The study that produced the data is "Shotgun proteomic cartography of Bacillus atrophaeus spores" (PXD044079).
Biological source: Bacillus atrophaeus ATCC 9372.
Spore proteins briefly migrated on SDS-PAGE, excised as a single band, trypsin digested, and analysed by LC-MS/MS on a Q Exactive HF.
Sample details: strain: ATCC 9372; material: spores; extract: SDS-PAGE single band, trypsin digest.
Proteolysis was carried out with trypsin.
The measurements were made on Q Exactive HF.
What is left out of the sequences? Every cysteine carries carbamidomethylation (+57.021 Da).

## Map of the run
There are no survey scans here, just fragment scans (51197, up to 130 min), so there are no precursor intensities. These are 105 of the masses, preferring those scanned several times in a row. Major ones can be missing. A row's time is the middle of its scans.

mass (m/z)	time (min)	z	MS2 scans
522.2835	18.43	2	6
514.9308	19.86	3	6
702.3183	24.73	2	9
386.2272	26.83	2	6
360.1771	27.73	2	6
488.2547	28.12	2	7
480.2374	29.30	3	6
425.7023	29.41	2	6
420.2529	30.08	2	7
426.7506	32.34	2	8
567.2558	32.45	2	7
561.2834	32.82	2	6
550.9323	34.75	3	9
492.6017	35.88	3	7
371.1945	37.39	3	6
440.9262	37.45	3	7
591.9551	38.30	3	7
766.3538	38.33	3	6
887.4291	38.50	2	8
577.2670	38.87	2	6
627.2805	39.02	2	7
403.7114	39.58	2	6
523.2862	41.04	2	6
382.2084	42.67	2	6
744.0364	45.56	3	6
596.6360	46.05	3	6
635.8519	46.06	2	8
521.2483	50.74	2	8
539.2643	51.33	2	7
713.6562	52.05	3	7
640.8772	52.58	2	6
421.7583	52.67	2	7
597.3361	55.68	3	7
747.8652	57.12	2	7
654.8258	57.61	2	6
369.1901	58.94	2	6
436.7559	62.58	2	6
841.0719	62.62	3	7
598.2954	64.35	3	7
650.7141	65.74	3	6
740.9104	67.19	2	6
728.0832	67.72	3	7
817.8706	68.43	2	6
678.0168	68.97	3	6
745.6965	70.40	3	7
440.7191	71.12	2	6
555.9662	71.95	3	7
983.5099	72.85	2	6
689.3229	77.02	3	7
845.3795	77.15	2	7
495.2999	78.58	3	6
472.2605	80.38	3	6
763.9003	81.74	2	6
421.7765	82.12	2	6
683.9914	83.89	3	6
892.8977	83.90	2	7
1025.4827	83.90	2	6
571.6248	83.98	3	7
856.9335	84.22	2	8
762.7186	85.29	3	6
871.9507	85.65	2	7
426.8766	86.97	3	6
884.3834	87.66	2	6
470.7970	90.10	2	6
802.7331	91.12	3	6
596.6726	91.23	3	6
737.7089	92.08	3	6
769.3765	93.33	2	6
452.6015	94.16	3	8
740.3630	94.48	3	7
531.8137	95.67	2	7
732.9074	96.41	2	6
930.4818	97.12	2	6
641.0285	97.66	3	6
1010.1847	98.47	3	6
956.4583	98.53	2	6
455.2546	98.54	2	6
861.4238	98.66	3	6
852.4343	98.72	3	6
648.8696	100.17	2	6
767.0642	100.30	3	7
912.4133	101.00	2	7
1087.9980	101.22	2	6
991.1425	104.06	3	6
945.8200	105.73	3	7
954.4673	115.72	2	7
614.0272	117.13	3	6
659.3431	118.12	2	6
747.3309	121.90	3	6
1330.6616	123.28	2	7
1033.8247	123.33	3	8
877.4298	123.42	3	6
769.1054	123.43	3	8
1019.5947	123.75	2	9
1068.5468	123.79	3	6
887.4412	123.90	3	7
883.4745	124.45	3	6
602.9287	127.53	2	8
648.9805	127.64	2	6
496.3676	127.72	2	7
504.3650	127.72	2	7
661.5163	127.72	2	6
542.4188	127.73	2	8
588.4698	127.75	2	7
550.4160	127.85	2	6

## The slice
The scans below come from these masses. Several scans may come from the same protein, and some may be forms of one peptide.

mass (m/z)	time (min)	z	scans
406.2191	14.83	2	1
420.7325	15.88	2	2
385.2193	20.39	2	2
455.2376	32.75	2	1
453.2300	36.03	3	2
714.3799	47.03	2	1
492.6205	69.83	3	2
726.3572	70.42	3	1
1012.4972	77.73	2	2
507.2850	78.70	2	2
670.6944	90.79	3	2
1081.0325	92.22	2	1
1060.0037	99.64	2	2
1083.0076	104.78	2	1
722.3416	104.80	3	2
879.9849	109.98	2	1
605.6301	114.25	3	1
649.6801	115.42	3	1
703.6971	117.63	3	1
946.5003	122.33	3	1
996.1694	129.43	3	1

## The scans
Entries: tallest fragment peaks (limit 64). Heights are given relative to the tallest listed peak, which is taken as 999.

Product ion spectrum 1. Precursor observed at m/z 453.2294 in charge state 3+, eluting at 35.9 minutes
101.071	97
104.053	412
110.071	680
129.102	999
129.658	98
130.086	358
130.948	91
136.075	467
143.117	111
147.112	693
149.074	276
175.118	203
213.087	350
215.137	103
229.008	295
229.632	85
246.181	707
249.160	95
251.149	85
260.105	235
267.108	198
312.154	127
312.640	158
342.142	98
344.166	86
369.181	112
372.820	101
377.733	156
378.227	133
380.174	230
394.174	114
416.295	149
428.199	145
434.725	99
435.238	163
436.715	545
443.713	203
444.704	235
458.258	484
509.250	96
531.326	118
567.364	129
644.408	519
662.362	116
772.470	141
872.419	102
Peak identities: y1 = 147.112, y2 = 246.181, y4 = 458.258, y4++ = 229.632, b2 = 267.108, b4 = 509.250, b5++ = 312.640, b6++ = 394.174, y1-H2O = 129.102, y1-NH3 = 130.086, int PDV = 312.154, immonium H = 110.071, immonium Y = 136.075
Sequence: HENKDYLPDVK (very strong)
Protein: Glycerol-3-phosphate dehydrogenase [NAD(P)+] (gpsA, A0ABM5LY45)

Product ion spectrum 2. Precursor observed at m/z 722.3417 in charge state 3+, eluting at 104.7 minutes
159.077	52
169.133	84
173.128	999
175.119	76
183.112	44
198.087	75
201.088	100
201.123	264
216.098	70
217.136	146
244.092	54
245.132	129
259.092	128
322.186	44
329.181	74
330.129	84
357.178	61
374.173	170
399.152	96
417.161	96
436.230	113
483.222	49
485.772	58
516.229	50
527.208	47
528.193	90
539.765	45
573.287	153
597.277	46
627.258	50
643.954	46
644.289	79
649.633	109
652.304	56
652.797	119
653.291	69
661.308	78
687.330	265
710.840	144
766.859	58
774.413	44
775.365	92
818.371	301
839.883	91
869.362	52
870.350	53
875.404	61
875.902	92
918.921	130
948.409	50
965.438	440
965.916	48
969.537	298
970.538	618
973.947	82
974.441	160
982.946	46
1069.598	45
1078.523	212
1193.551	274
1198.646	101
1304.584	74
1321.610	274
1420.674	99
Peak identities: y1 = 175.119, y2 = 322.186, y3 = 436.230, y4 = 573.287, y5 = 687.330, y6 = 818.371, y7 = 965.438, y7++ = 483.222, y8 = 1078.523, y8++ = 539.765, y9 = 1193.551, y9++ = 597.277, y10 = 1321.610, y10++ = 661.308, y11 = 1420.674, y11++ = 710.840, y12++ = 775.365, y13++ = 839.883, y14++ = 875.404, y15++ = 918.921, y16++ = 982.946, b2 = 201.123, b3 = 329.181, y7-NH3 = 948.409, y10-NH3 = 1304.584, y10-H2O++ = 652.304, y10-NH3++ = 652.797, y16-H2O++ = 973.947, y16-NH3++ = 974.441, b2-H2O = 183.112, a2 = 173.128, int SA = 159.077, int QS-H2O = 198.087, int AE = 201.088, int QS = 216.098, int QD = 244.092, int EE = 259.092, int AEE = 330.129, int EVQ = 357.178, int SAEE = 417.161, y14++ iso1 = 875.902
Sequence: SIQSAEEVQDLFMNHNFR (very strong)
Protein: Glycerol-3-phosphate dehydrogenase [NAD(P)+] (gpsA, A0ABM5LY45)

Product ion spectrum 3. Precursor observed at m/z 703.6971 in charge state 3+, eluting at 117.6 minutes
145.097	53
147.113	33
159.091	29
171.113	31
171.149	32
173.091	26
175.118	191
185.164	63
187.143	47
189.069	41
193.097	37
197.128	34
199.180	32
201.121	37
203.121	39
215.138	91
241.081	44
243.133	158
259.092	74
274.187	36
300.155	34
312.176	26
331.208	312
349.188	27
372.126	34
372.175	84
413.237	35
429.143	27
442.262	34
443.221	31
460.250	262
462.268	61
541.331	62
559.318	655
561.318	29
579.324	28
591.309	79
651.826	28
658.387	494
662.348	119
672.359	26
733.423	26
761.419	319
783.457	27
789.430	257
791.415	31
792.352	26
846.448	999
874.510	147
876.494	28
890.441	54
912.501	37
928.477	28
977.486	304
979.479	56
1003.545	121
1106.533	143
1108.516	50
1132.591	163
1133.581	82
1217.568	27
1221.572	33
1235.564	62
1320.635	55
Peak identities: y1 = 175.118, y2 = 274.187, y3 = 331.208, y4 = 460.250, y5 = 559.318, y6 = 658.387, y7 = 789.430, y8 = 846.448, y9 = 977.486, y10 = 1106.533, y11 = 1235.564, b3 = 349.188, b4 = 462.268, b5 = 591.309, b6 = 662.348, b7 = 761.419, b8 = 874.510, b9 = 1003.545, b10 = 1132.591, b12 = 1320.635, y4-NH3 = 443.221, y11-H2O = 1217.568, b12-H2O++ = 651.826, a2 = 193.097, a7 = 733.423, int AV = 171.113, int MG = 189.069, int LE-CO = 215.138, int EE-H2O = 241.081, int LE = 243.133, int EE = 259.092, int EAV = 300.155, int LEE = 372.175, int LEAV = 413.237, int KLEA = 442.262
Sequence: GYKLEAVLEEMGMVVEGVR (very strong)
Protein: Glycerol-3-phosphate dehydrogenase [NAD(P)+] (gpsA, A0ABM5LY45)

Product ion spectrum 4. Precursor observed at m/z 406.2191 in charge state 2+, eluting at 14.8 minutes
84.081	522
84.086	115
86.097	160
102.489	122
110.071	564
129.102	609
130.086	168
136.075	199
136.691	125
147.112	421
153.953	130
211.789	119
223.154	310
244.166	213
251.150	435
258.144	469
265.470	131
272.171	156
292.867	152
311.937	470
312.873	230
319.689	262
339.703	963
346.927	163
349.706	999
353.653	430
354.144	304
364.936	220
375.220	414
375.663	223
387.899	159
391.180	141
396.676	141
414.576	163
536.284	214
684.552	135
Peak identities: y1 = 147.112, y3 = 391.180, b2 = 251.150, b5 = 536.284, y1-H2O = 129.102, y1-NH3 = 130.086, y2-H2O = 258.144, a2 = 223.154, immonium K-NH3 = 84.081, immonium L/I = 86.097, immonium H = 110.071
Sequence: HLAVDEK (strong)
Protein: LysR family transcriptional regulator (BATR1942_12635, A0ABM5LZW3)

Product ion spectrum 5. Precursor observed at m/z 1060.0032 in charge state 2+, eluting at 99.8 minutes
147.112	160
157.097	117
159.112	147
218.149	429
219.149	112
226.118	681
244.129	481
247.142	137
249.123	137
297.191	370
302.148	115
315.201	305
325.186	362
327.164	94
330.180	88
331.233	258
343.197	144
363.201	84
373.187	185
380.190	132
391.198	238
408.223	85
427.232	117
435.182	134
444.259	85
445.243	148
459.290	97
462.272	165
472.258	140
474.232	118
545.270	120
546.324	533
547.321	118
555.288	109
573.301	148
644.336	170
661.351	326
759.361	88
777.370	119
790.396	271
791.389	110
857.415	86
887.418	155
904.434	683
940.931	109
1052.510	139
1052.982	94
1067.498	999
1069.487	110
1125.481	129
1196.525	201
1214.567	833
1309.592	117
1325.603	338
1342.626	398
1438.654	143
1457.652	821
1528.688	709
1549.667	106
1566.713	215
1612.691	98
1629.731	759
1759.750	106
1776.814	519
Peak identities: y1 = 147.112, y2 = 218.149, y3 = 331.233, y4 = 459.290, y5 = 546.324, y6 = 661.351, y7 = 790.396, y8 = 904.434, y9 = 1067.498, y10 = 1214.567, y11 = 1342.626, y12 = 1457.652, y13 = 1528.688, y14 = 1629.731, y15 = 1776.814, b2 = 157.097, b3 = 244.129, b4 = 343.197, b8 = 777.370, b10 = 1052.510, y11-NH3 = 1325.603, b3-H2O = 226.118, b4-H2O = 325.186, b5-H2O = 472.258, b6-H2O = 573.301, b7-H2O = 644.336, b8-H2O = 759.361, b9-H2O = 887.418, a4 = 315.201, int VF-CO = 219.149, int VF = 247.142, int FT = 249.123, int GSVF = 391.198
Sequence: VGSVFTADQFYNEDSQIAK (very strong)
Protein: Purine nucleoside phosphorylase DeoD-type (deoD, A0ABM5LY25)

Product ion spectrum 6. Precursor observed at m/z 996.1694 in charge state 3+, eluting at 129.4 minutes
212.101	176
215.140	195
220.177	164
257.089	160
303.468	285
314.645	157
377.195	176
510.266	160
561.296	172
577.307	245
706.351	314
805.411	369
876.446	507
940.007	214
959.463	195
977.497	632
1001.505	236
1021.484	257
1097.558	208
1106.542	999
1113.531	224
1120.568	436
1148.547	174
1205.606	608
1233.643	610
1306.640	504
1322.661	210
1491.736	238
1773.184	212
Peak identities: y3 = 377.195, y5 = 577.307, y6 = 706.351, y7 = 805.411, y8 = 876.446, y9 = 977.497, y10 = 1106.542, y11 = 1205.606, y12 = 1306.640, y14 = 1491.736, b9 = 1021.484, b10 = 1120.568, b11 = 1233.643
Sequence: MPITEALHQVLFN[Deamidated]GQTVETAVESLMAR (moderate); alternatively MPITEALHQVLFNGQTVETAVESLMAR picked at isotope +1 (very weak)
Either deamidation, or the instrument picked a heavier isotope.
Protein: Glycerol-3-phosphate dehydrogenase [NAD(P)+] (gpsA, A0ABM5LY45)

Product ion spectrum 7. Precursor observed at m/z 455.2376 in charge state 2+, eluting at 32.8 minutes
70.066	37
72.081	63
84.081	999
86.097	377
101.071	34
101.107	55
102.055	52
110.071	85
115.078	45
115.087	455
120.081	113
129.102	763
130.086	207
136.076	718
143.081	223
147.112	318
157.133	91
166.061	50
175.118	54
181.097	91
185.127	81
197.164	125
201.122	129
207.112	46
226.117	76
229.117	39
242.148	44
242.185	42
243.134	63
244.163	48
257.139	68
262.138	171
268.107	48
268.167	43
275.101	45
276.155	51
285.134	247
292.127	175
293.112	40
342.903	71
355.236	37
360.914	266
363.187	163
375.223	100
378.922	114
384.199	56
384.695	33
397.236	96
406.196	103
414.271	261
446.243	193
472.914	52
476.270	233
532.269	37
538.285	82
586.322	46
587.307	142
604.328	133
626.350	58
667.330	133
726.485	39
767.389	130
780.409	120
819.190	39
Peak identities: y1 = 147.112, y2 = 276.155, y3 = 363.187, y4 = 476.270, y5 = 604.328, y6 = 767.389, y6++ = 384.199, b2 = 143.081, y1-H2O = 129.102, y1-NH3 = 130.086, y5-H2O = 586.322, y5-NH3 = 587.307, a2 = 115.087, immonium K-NH3 = 84.081, immonium L/I = 86.097, immonium Q = 101.071, immonium K = 101.107, immonium E = 102.055, immonium Y = 136.076
Sequence: AAYQLSEK (very strong)
Protein: Glycerol-3-phosphate dehydrogenase [NAD(P)+] (gpsA, A0ABM5LY45)
Probable second peptide in the scan: KIEYLDK [z=2] - b2 = 242.185, y2 = 262.138, y3 = 375.223, y4 = 538.285, y5 = 667.330, y6 = 780.409

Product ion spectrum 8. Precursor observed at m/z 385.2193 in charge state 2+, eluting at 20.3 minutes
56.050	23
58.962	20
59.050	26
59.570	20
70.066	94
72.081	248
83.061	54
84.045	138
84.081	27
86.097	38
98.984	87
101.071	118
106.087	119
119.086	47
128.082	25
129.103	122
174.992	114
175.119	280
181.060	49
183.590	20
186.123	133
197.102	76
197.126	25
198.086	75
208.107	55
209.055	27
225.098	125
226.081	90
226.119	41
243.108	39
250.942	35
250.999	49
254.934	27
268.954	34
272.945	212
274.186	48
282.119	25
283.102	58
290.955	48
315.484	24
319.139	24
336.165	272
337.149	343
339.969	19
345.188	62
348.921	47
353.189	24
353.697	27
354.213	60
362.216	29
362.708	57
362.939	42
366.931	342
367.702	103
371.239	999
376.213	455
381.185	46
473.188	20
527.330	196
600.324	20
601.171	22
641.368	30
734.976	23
Peak identities: y1 = 175.119, y2 = 274.186, y3 = 371.239, y5 = 527.330, y6 = 641.368, b2 = 243.108, y3-NH3 = 354.213, b2-H2O = 225.098, b2-NH3 = 226.081, b3-H2O = 282.119, b3-NH3 = 283.102, b4-H2O = 381.185, a1 = 101.071, parent-H2O++ = 376.213, int VP = 197.126, immonium P = 70.066, immonium V = 72.081, immonium Q-NH3 = 84.045
Sequence: QNGVPVR (very strong)
Protein: Purine nucleoside phosphorylase DeoD-type (deoD, A0ABM5LY25)

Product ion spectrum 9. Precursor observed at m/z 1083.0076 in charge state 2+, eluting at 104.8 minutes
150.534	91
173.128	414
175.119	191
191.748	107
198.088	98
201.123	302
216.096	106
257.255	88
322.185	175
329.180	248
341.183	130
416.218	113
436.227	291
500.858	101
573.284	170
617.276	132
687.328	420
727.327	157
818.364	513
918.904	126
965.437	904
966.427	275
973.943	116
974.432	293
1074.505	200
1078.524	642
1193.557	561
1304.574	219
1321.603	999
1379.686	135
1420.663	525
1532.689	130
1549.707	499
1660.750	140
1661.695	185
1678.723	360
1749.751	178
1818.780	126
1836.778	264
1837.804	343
Same neutral mass as scan 2, in a different charge state and at about the same time. The peaks in common include that scan's y5, y6, y7, y8, y9, y10, y11 and y15++.
Peak identities: y1 = 175.119, y2 = 322.185, y3 = 436.227, y4 = 573.284, y5 = 687.328, y6 = 818.364, y7 = 965.437, y8 = 1078.524, y9 = 1193.557, y10 = 1321.603, y11 = 1420.663, y12 = 1549.707, y13 = 1678.723, y15++ = 918.904, b2 = 201.123, b3 = 329.180, b4 = 416.218, y10-NH3 = 1304.574, y12-NH3 = 1532.689, y13-H2O = 1660.750, y15-H2O = 1818.780, y16-H2O++ = 973.943, y16-NH3++ = 974.432, b7-H2O = 727.327, a2 = 173.128, parent-NH3++ = 1074.505, int QS-H2O = 198.088, int QS = 216.096
Sequence: SIQSAEEVQDLFMNHNFR (very strong)
Protein: Glycerol-3-phosphate dehydrogenase [NAD(P)+] (gpsA, A0ABM5LY45)

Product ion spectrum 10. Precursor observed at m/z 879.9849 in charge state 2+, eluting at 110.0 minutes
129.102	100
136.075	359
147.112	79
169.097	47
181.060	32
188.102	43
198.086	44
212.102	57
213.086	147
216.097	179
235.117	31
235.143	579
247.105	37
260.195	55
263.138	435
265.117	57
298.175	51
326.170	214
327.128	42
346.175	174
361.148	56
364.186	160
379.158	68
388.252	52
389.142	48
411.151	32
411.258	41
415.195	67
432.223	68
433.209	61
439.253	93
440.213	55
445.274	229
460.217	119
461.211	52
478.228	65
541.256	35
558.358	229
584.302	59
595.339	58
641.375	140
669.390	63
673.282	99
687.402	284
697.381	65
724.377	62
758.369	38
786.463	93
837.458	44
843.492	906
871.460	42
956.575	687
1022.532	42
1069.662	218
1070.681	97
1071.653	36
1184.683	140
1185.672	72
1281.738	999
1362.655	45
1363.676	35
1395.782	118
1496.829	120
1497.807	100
Peak identities: y1 = 147.112, y2 = 260.195, y4 = 388.252, y5 = 445.274, y6 = 558.358, y7 = 687.402, y8 = 786.463, y9 = 843.492, y10 = 956.575, y11 = 1069.662, y12 = 1184.683, y13 = 1281.738, y13++ = 641.375, y14 = 1395.782, y15 = 1496.829, b2 = 263.138, b3 = 364.186, b4 = 478.228, y1-H2O = 129.102, y7-H2O = 669.390, b3-H2O = 346.175, b4-H2O = 460.217, b6-NH3 = 673.282, a2 = 235.143, parent-NH3++ = 871.460, int TN-CO = 188.102, int TN-H2O = 198.086, int NP = 212.102, int PD = 213.086, int TN = 216.097, int YT-H2O = 247.105, int YT = 265.117, int PDI = 326.170, int NPD = 327.128, int YTN-H2O = 361.148, int YTN = 379.158, int PDII = 439.253, int NPDI = 440.213, int PDIIGV = 595.339, immonium Y = 136.075
Sequence: VYTNPDIIGVEIGGALK (very strong)
Protein: Glycerol-3-phosphate dehydrogenase [NAD(P)+] (gpsA, A0ABM5LY45)

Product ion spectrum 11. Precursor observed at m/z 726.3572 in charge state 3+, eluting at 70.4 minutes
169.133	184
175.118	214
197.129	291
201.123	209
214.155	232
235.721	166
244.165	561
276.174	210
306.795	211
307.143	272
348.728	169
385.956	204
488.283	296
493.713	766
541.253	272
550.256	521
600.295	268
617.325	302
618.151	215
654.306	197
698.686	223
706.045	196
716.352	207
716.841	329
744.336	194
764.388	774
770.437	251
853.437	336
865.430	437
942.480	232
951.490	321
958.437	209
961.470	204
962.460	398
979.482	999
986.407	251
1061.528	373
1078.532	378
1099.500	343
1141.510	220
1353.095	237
Peak identities: y4 = 488.283, y5 = 617.325, y6 = 764.388, y7 = 865.430, y8 = 979.482, y9 = 1078.532, b8 = 986.407, b8++ = 493.713, b9 = 1099.500, b9++ = 550.256, y5-NH3 = 600.295, y8-H2O = 961.470, y8-NH3 = 962.460, y9-NH3 = 1061.528, b9-H2O++ = 541.253
Sequence: VKTHEM[Oxidation]EDLVNTFENQVK (strong)
Protein: Glycerol-3-phosphate dehydrogenase [NAD(P)+] (gpsA, A0ABM5LY45)

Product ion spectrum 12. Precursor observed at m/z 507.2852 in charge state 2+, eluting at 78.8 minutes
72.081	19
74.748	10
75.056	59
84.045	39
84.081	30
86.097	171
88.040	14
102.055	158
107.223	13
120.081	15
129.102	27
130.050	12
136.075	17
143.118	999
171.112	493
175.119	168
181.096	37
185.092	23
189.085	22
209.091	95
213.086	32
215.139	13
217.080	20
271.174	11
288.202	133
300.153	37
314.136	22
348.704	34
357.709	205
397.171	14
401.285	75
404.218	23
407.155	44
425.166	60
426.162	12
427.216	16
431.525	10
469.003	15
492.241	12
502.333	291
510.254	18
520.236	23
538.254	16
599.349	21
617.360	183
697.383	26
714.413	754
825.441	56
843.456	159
Peak identities: y1 = 175.119, y2 = 288.202, y3 = 401.285, y4 = 502.333, y5 = 617.360, y6 = 714.413, y6++ = 357.709, y7 = 843.456, b2 = 171.112, b3 = 300.153, y2-NH3 = 271.174, y5-H2O = 599.349, y6-NH3 = 697.383, y6-H2O++ = 348.704, y7-H2O = 825.441, a2 = 143.118, int PD-CO = 185.092, int DT-CO = 189.085, int PD = 213.086, int TL = 215.139, int DT = 217.080, int PDT = 314.136, int PDTL = 427.216, immonium E-H2O = 84.045, immonium L/I = 86.097, immonium D = 88.040, immonium E = 102.055
Sequence: GIEPDTLLR (very strong)
Protein: Glycerol-3-phosphate dehydrogenase [NAD(P)+] (gpsA, A0ABM5LY45)

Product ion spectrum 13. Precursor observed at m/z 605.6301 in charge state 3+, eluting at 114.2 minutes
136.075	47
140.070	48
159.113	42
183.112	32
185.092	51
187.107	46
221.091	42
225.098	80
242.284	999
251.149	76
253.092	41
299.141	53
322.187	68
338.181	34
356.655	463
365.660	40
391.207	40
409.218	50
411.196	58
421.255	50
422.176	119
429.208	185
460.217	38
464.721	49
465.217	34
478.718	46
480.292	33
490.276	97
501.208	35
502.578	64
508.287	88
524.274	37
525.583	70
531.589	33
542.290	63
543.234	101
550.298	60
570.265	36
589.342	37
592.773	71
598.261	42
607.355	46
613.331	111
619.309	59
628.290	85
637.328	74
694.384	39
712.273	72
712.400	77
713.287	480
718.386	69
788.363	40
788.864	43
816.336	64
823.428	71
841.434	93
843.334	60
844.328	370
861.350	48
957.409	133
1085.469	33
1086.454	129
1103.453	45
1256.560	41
Peak identities: y4 = 429.208, y5 = 542.290, y6 = 613.331, y7 = 712.400, y8 = 841.434, b6++ = 365.660, b7 = 861.350, y2-H2O = 187.107, y4-H2O = 411.196, y5-H2O = 524.274, y7-H2O = 694.384, y8-H2O = 823.428, b4-H2O = 460.217, b5-NH3 = 598.261, b5-H2O++ = 299.141, b6-NH3 = 713.287, b6-H2O++ = 356.655, b7-H2O = 843.334, b7-NH3 = 844.328, b7-H2O++ = 422.176, b8-NH3 = 957.409, b8-H2O++ = 478.718, b9-H2O = 1085.469, b9-NH3 = 1086.454, b9-H2O++ = 543.234, b10-H2O++ = 592.773, b11-NH3 = 1256.560, b11-H2O++ = 628.290, int HS = 225.098, int LH = 251.149, int HD = 253.092, int ALH = 322.187, int LHS = 338.181, int ALHS = 409.218, int VALH = 421.255, int TFHD = 501.208
Sequence: QTTFHDMIEVALHSVS (strong)
Protein: Purine nucleoside phosphorylase DeoD-type (deoD, A0ABM5LY25)

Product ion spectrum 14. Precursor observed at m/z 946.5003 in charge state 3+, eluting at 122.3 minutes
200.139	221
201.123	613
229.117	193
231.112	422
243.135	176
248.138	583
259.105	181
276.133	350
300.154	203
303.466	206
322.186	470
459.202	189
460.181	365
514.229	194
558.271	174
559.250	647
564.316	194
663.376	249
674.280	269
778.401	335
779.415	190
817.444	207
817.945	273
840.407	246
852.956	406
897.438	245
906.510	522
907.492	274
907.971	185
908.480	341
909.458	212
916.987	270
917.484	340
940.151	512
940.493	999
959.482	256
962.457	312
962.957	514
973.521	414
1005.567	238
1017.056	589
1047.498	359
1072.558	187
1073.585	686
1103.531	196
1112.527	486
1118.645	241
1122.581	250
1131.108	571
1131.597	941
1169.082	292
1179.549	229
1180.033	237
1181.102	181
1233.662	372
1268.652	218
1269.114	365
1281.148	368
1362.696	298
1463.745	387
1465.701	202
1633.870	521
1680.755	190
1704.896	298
Peak identities: y2 = 322.186, y4 = 564.316, y5 = 663.376, y6 = 778.401, y7 = 906.510, y8 = 1005.567, y9 = 1118.645, y10 = 1233.662, y11 = 1362.696, y12 = 1463.745, y14 = 1633.870, y14++ = 817.444, y15 = 1704.896, y15++ = 852.956, y16++ = 916.987, y17++ = 973.521, y18++ = 1017.056, y19++ = 1073.585, y20++ = 1131.108, y23++ = 1281.148, b2 = 276.133, y16-H2O++ = 907.971, y16-NH3++ = 908.480, y20-NH3++ = 1122.581, b2-NH3 = 259.105, b4-H2O = 459.202, b4-NH3 = 460.181, b5-H2O = 558.271, b5-NH3 = 559.250, b6-NH3 = 674.280, a2 = 248.138, parent-H2O+++ = 940.151, parent-NH3+++ = 940.493, int LS = 201.123, int DL = 229.117, int IE = 243.135, y14++ iso1 = 817.945, y16++ iso1 = 917.484
Sequence: QFSNVDLSIQAGLTEDLVKDVIEFR picked at isotope +1 (very strong)
Protein: LysR family transcriptional regulator (BATR1942_12635, A0ABM5LZW3)

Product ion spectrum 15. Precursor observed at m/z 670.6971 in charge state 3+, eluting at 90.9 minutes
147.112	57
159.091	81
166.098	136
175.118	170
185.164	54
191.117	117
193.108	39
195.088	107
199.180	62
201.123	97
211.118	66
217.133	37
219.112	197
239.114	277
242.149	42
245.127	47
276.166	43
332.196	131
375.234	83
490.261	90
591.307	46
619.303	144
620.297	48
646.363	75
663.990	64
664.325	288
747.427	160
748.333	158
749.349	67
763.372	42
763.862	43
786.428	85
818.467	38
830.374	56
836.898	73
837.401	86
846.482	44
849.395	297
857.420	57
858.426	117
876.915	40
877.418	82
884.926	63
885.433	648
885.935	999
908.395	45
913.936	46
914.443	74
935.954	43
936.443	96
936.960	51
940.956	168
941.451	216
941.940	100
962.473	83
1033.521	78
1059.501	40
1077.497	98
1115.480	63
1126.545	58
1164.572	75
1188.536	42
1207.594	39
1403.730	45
Peak identities: none
Sequence: none found

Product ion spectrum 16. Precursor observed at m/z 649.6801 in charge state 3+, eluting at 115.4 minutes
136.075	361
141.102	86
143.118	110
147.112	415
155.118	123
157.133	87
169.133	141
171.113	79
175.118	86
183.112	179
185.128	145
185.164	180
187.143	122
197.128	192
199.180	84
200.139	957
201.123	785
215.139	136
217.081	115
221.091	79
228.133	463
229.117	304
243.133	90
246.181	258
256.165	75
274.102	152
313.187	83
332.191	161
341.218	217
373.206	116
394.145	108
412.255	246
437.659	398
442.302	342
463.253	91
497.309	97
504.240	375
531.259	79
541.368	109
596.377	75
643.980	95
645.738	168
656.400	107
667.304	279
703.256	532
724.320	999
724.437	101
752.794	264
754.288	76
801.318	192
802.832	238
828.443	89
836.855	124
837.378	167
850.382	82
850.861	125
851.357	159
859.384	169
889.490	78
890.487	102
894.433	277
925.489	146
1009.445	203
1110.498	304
Peak identities: y1 = 147.112, y3 = 332.191, y5 = 504.240, y6 = 667.304, y7 = 724.320, y9 = 894.433, y10 = 1009.445, y11 = 1110.498, b2 = 228.133, b3 = 341.218, b4 = 412.255, b6 = 596.377, b8 = 724.437, y2-NH3 = 201.123, a2 = 200.139, int GI-CO = 143.118, int IA-CO = 157.133, int GI = 171.113, int IA = 185.128, int IT-CO = 187.143, int IT-H2O = 197.128, int IT = 215.139, int TD = 217.081, int GY = 221.091, int ALA = 256.165, int TDG = 274.102, int LAAG = 313.187, immonium Y = 136.075
Sequence: NIIALAAGITDGLGYGDNAK (very strong)
Protein: Glycerol-3-phosphate dehydrogenase [NAD(P)+] (gpsA, A0ABM5LY45)

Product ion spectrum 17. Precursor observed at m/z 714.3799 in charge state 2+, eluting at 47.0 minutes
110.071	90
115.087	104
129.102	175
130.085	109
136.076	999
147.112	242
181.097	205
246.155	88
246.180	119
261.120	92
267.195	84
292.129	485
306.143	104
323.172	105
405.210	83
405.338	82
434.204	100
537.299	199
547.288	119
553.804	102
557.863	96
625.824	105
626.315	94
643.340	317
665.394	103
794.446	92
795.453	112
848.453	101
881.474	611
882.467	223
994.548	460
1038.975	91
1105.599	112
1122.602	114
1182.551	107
Relative to scan 7, the neutral mass is about 518.28 Da heavier. The peaks in common include scan 7's y1. Shifted by that mass, divided by the ion's charge: scan 7's y2 to 794.446 (y6 here), y3 to 881.474 (y7 here), y4 to 994.548 (y8 here), y5 to 1122.602 (y9 here), y6++ to 643.340 (y10++ here).
Peak identities: y1 = 147.112, y2 = 246.180, y4 = 537.299, y5 = 665.394, y6 = 794.446, y7 = 881.474, y8 = 994.548, y9 = 1122.602, y10++ = 643.340, b3 = 306.143, b4 = 434.204, b5 = 547.288, y1-H2O = 129.102, y1-NH3 = 130.085, y9-NH3 = 1105.599, a2 = 115.087, int YQ = 292.129, int YQL = 405.210, immonium Y = 136.076
Sequence: AAYQLSEKYQVK (very strong)
Protein: Glycerol-3-phosphate dehydrogenase [NAD(P)+] (gpsA, A0ABM5LY45)

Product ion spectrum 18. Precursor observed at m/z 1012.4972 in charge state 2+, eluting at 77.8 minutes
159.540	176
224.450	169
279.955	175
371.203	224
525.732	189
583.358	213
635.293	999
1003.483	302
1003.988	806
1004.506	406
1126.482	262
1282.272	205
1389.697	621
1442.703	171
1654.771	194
Peak identities: y5 = 635.293, y10 = 1126.482, b3 = 371.203, b5 = 583.358, b13 = 1389.697, parent-H2O++ = 1003.483, parent-NH3++ = 1003.988
Sequence: VRDVILAMTSSTDSQMNR (weak)
Protein: Purine nucleoside phosphorylase DeoD-type (deoD, A0ABM5LY25), if the peptide is right

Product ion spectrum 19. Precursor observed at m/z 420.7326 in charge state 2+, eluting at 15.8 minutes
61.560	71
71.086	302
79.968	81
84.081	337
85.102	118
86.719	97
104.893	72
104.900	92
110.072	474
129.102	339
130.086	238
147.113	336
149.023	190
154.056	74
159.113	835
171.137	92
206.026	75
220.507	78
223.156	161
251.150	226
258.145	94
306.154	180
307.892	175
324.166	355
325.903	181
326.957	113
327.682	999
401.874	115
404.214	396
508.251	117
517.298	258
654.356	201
Peak identities: y1 = 147.113, y4 = 404.214, y5 = 517.298, y6 = 654.356, y6++ = 327.682, b3 = 324.166, y1-H2O = 129.102, y1-NH3 = 130.086, y2-H2O = 258.145, b3-H2O = 306.154, a2 = 159.113, int HI-CO = 223.156, int HI = 251.150, immonium K-NH3 = 84.081, immonium H = 110.072
Sequence: SVHIGAEK (very strong)
Protein: Purine nucleoside phosphorylase DeoD-type (deoD, A0ABM5LY25)

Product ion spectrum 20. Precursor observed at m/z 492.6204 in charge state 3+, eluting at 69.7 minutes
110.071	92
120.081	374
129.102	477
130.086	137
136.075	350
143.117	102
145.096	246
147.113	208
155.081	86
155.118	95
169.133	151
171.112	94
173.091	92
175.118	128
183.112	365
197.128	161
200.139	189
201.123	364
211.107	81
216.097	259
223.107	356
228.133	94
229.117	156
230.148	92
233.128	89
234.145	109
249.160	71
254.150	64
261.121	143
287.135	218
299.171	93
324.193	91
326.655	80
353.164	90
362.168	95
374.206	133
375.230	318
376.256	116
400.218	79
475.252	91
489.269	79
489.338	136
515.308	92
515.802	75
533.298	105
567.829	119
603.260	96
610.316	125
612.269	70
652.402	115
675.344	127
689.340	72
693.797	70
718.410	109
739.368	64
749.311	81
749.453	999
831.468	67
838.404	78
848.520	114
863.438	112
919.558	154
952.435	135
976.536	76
Peak identities: y1 = 147.113, y3 = 376.256, y4 = 489.338, y5 = 652.402, y6 = 749.453, y6++ = 375.230, y7 = 848.520, y8 = 919.558, y10++ = 567.829, b2 = 229.117, y1-H2O = 129.102, y1-NH3 = 130.086, y9-H2O++ = 515.308, y9-NH3++ = 515.802, b2-H2O = 211.107, b3-H2O = 324.193, b6-H2O = 610.316, a2 = 201.123, int SQA = 287.135, int QAV = 299.171, int PYI = 374.206, int LSQA = 400.218, int PYIT = 475.252, immonium Y = 136.075
Sequence: EVLSQAVPYITKK (very strong)
Protein: Glycerol-3-phosphate dehydrogenase [NAD(P)+] (gpsA, A0ABM5LY45)

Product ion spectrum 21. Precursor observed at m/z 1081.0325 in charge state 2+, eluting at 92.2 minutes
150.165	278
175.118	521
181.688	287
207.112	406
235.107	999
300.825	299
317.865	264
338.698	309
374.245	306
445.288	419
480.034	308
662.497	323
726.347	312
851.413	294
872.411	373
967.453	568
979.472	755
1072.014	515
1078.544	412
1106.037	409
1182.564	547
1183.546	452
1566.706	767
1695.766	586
Peak identities: y3 = 374.245, y8 = 979.472, y9 = 1078.544, y13 = 1566.706, y14 = 1695.766, y16++ = 967.453, b6 = 726.347, b10 = 1182.564, parent-H2O++ = 1072.014
Sequence: VKTHEMEDLVNTFENQVK (strong)
Protein: Glycerol-3-phosphate dehydrogenase [NAD(P)+] (gpsA, A0ABM5LY45)

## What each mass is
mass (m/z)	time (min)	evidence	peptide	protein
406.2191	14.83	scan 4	HLAVDEK	LysR family transcriptional regulator (A0ABM5LZW3)
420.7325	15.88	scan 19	SVHIGAEK	deoD
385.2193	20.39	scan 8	QNGVPVR	deoD
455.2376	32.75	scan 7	AAYQLSEK	gpsA
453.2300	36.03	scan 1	HENKDYLPDVK	gpsA
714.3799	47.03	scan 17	AAYQLSEKYQVK	gpsA
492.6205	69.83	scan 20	EVLSQAVPYITKK	gpsA
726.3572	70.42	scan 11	VKTHEM[Oxidation]EDLVNTFENQVK	gpsA
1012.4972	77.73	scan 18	VRDVILAMTSSTDSQMNR (uncertain)	deoD, if the peptide is right
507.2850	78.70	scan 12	GIEPDTLLR	gpsA
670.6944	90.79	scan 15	unlabelled	-
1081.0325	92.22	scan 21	VKTHEMEDLVNTFENQVK	gpsA
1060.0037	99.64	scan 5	VGSVFTADQFYNEDSQIAK	deoD
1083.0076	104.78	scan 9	SIQSAEEVQDLFMNHNFR	gpsA
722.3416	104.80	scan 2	SIQSAEEVQDLFMNHNFR	gpsA
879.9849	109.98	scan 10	VYTNPDIIGVEIGGALK	gpsA
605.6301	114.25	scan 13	QTTFHDMIEVALHSVS	deoD
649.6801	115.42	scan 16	NIIALAAGITDGLGYGDNAK	gpsA
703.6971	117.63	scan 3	GYKLEAVLEEMGMVVEGVR	gpsA
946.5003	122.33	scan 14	QFSNVDLSIQAGLTEDLVKDVIEFR picked at isotope +1	LysR family transcriptional regulator (A0ABM5LZW3)
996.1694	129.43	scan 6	MPITEALHQVLFN[Deamidated]GQTVETAVESLMAR (uncertain)	gpsA

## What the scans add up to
- Scans 1, 2, 3, 6, 7, 9, 10, 11, 12, 16, 17, 20 and 21: 11 peptides of Glycerol-3-phosphate dehydrogenase [NAD(P)+] (gpsA, A0ABM5LY45). These scans cover residues 44-54, 86-98, 107-115, 158-212, 267-285 and 289-345 of its 345 residues.
- Scans 4 and 14: 2 peptides of LysR family transcriptional regulator (BATR1942_12635, A0ABM5LZW3). These scans cover residues 113-137 and 237-243 of its 293 residues.
- Scans 5, 8, 13 and 19: 4 peptides of Purine nucleoside phosphorylase DeoD-type (deoD, A0ABM5LY25). These scans cover residues 2-9, 143-168 and 217-232 of its 232 residues. Scan 18 may belong here too.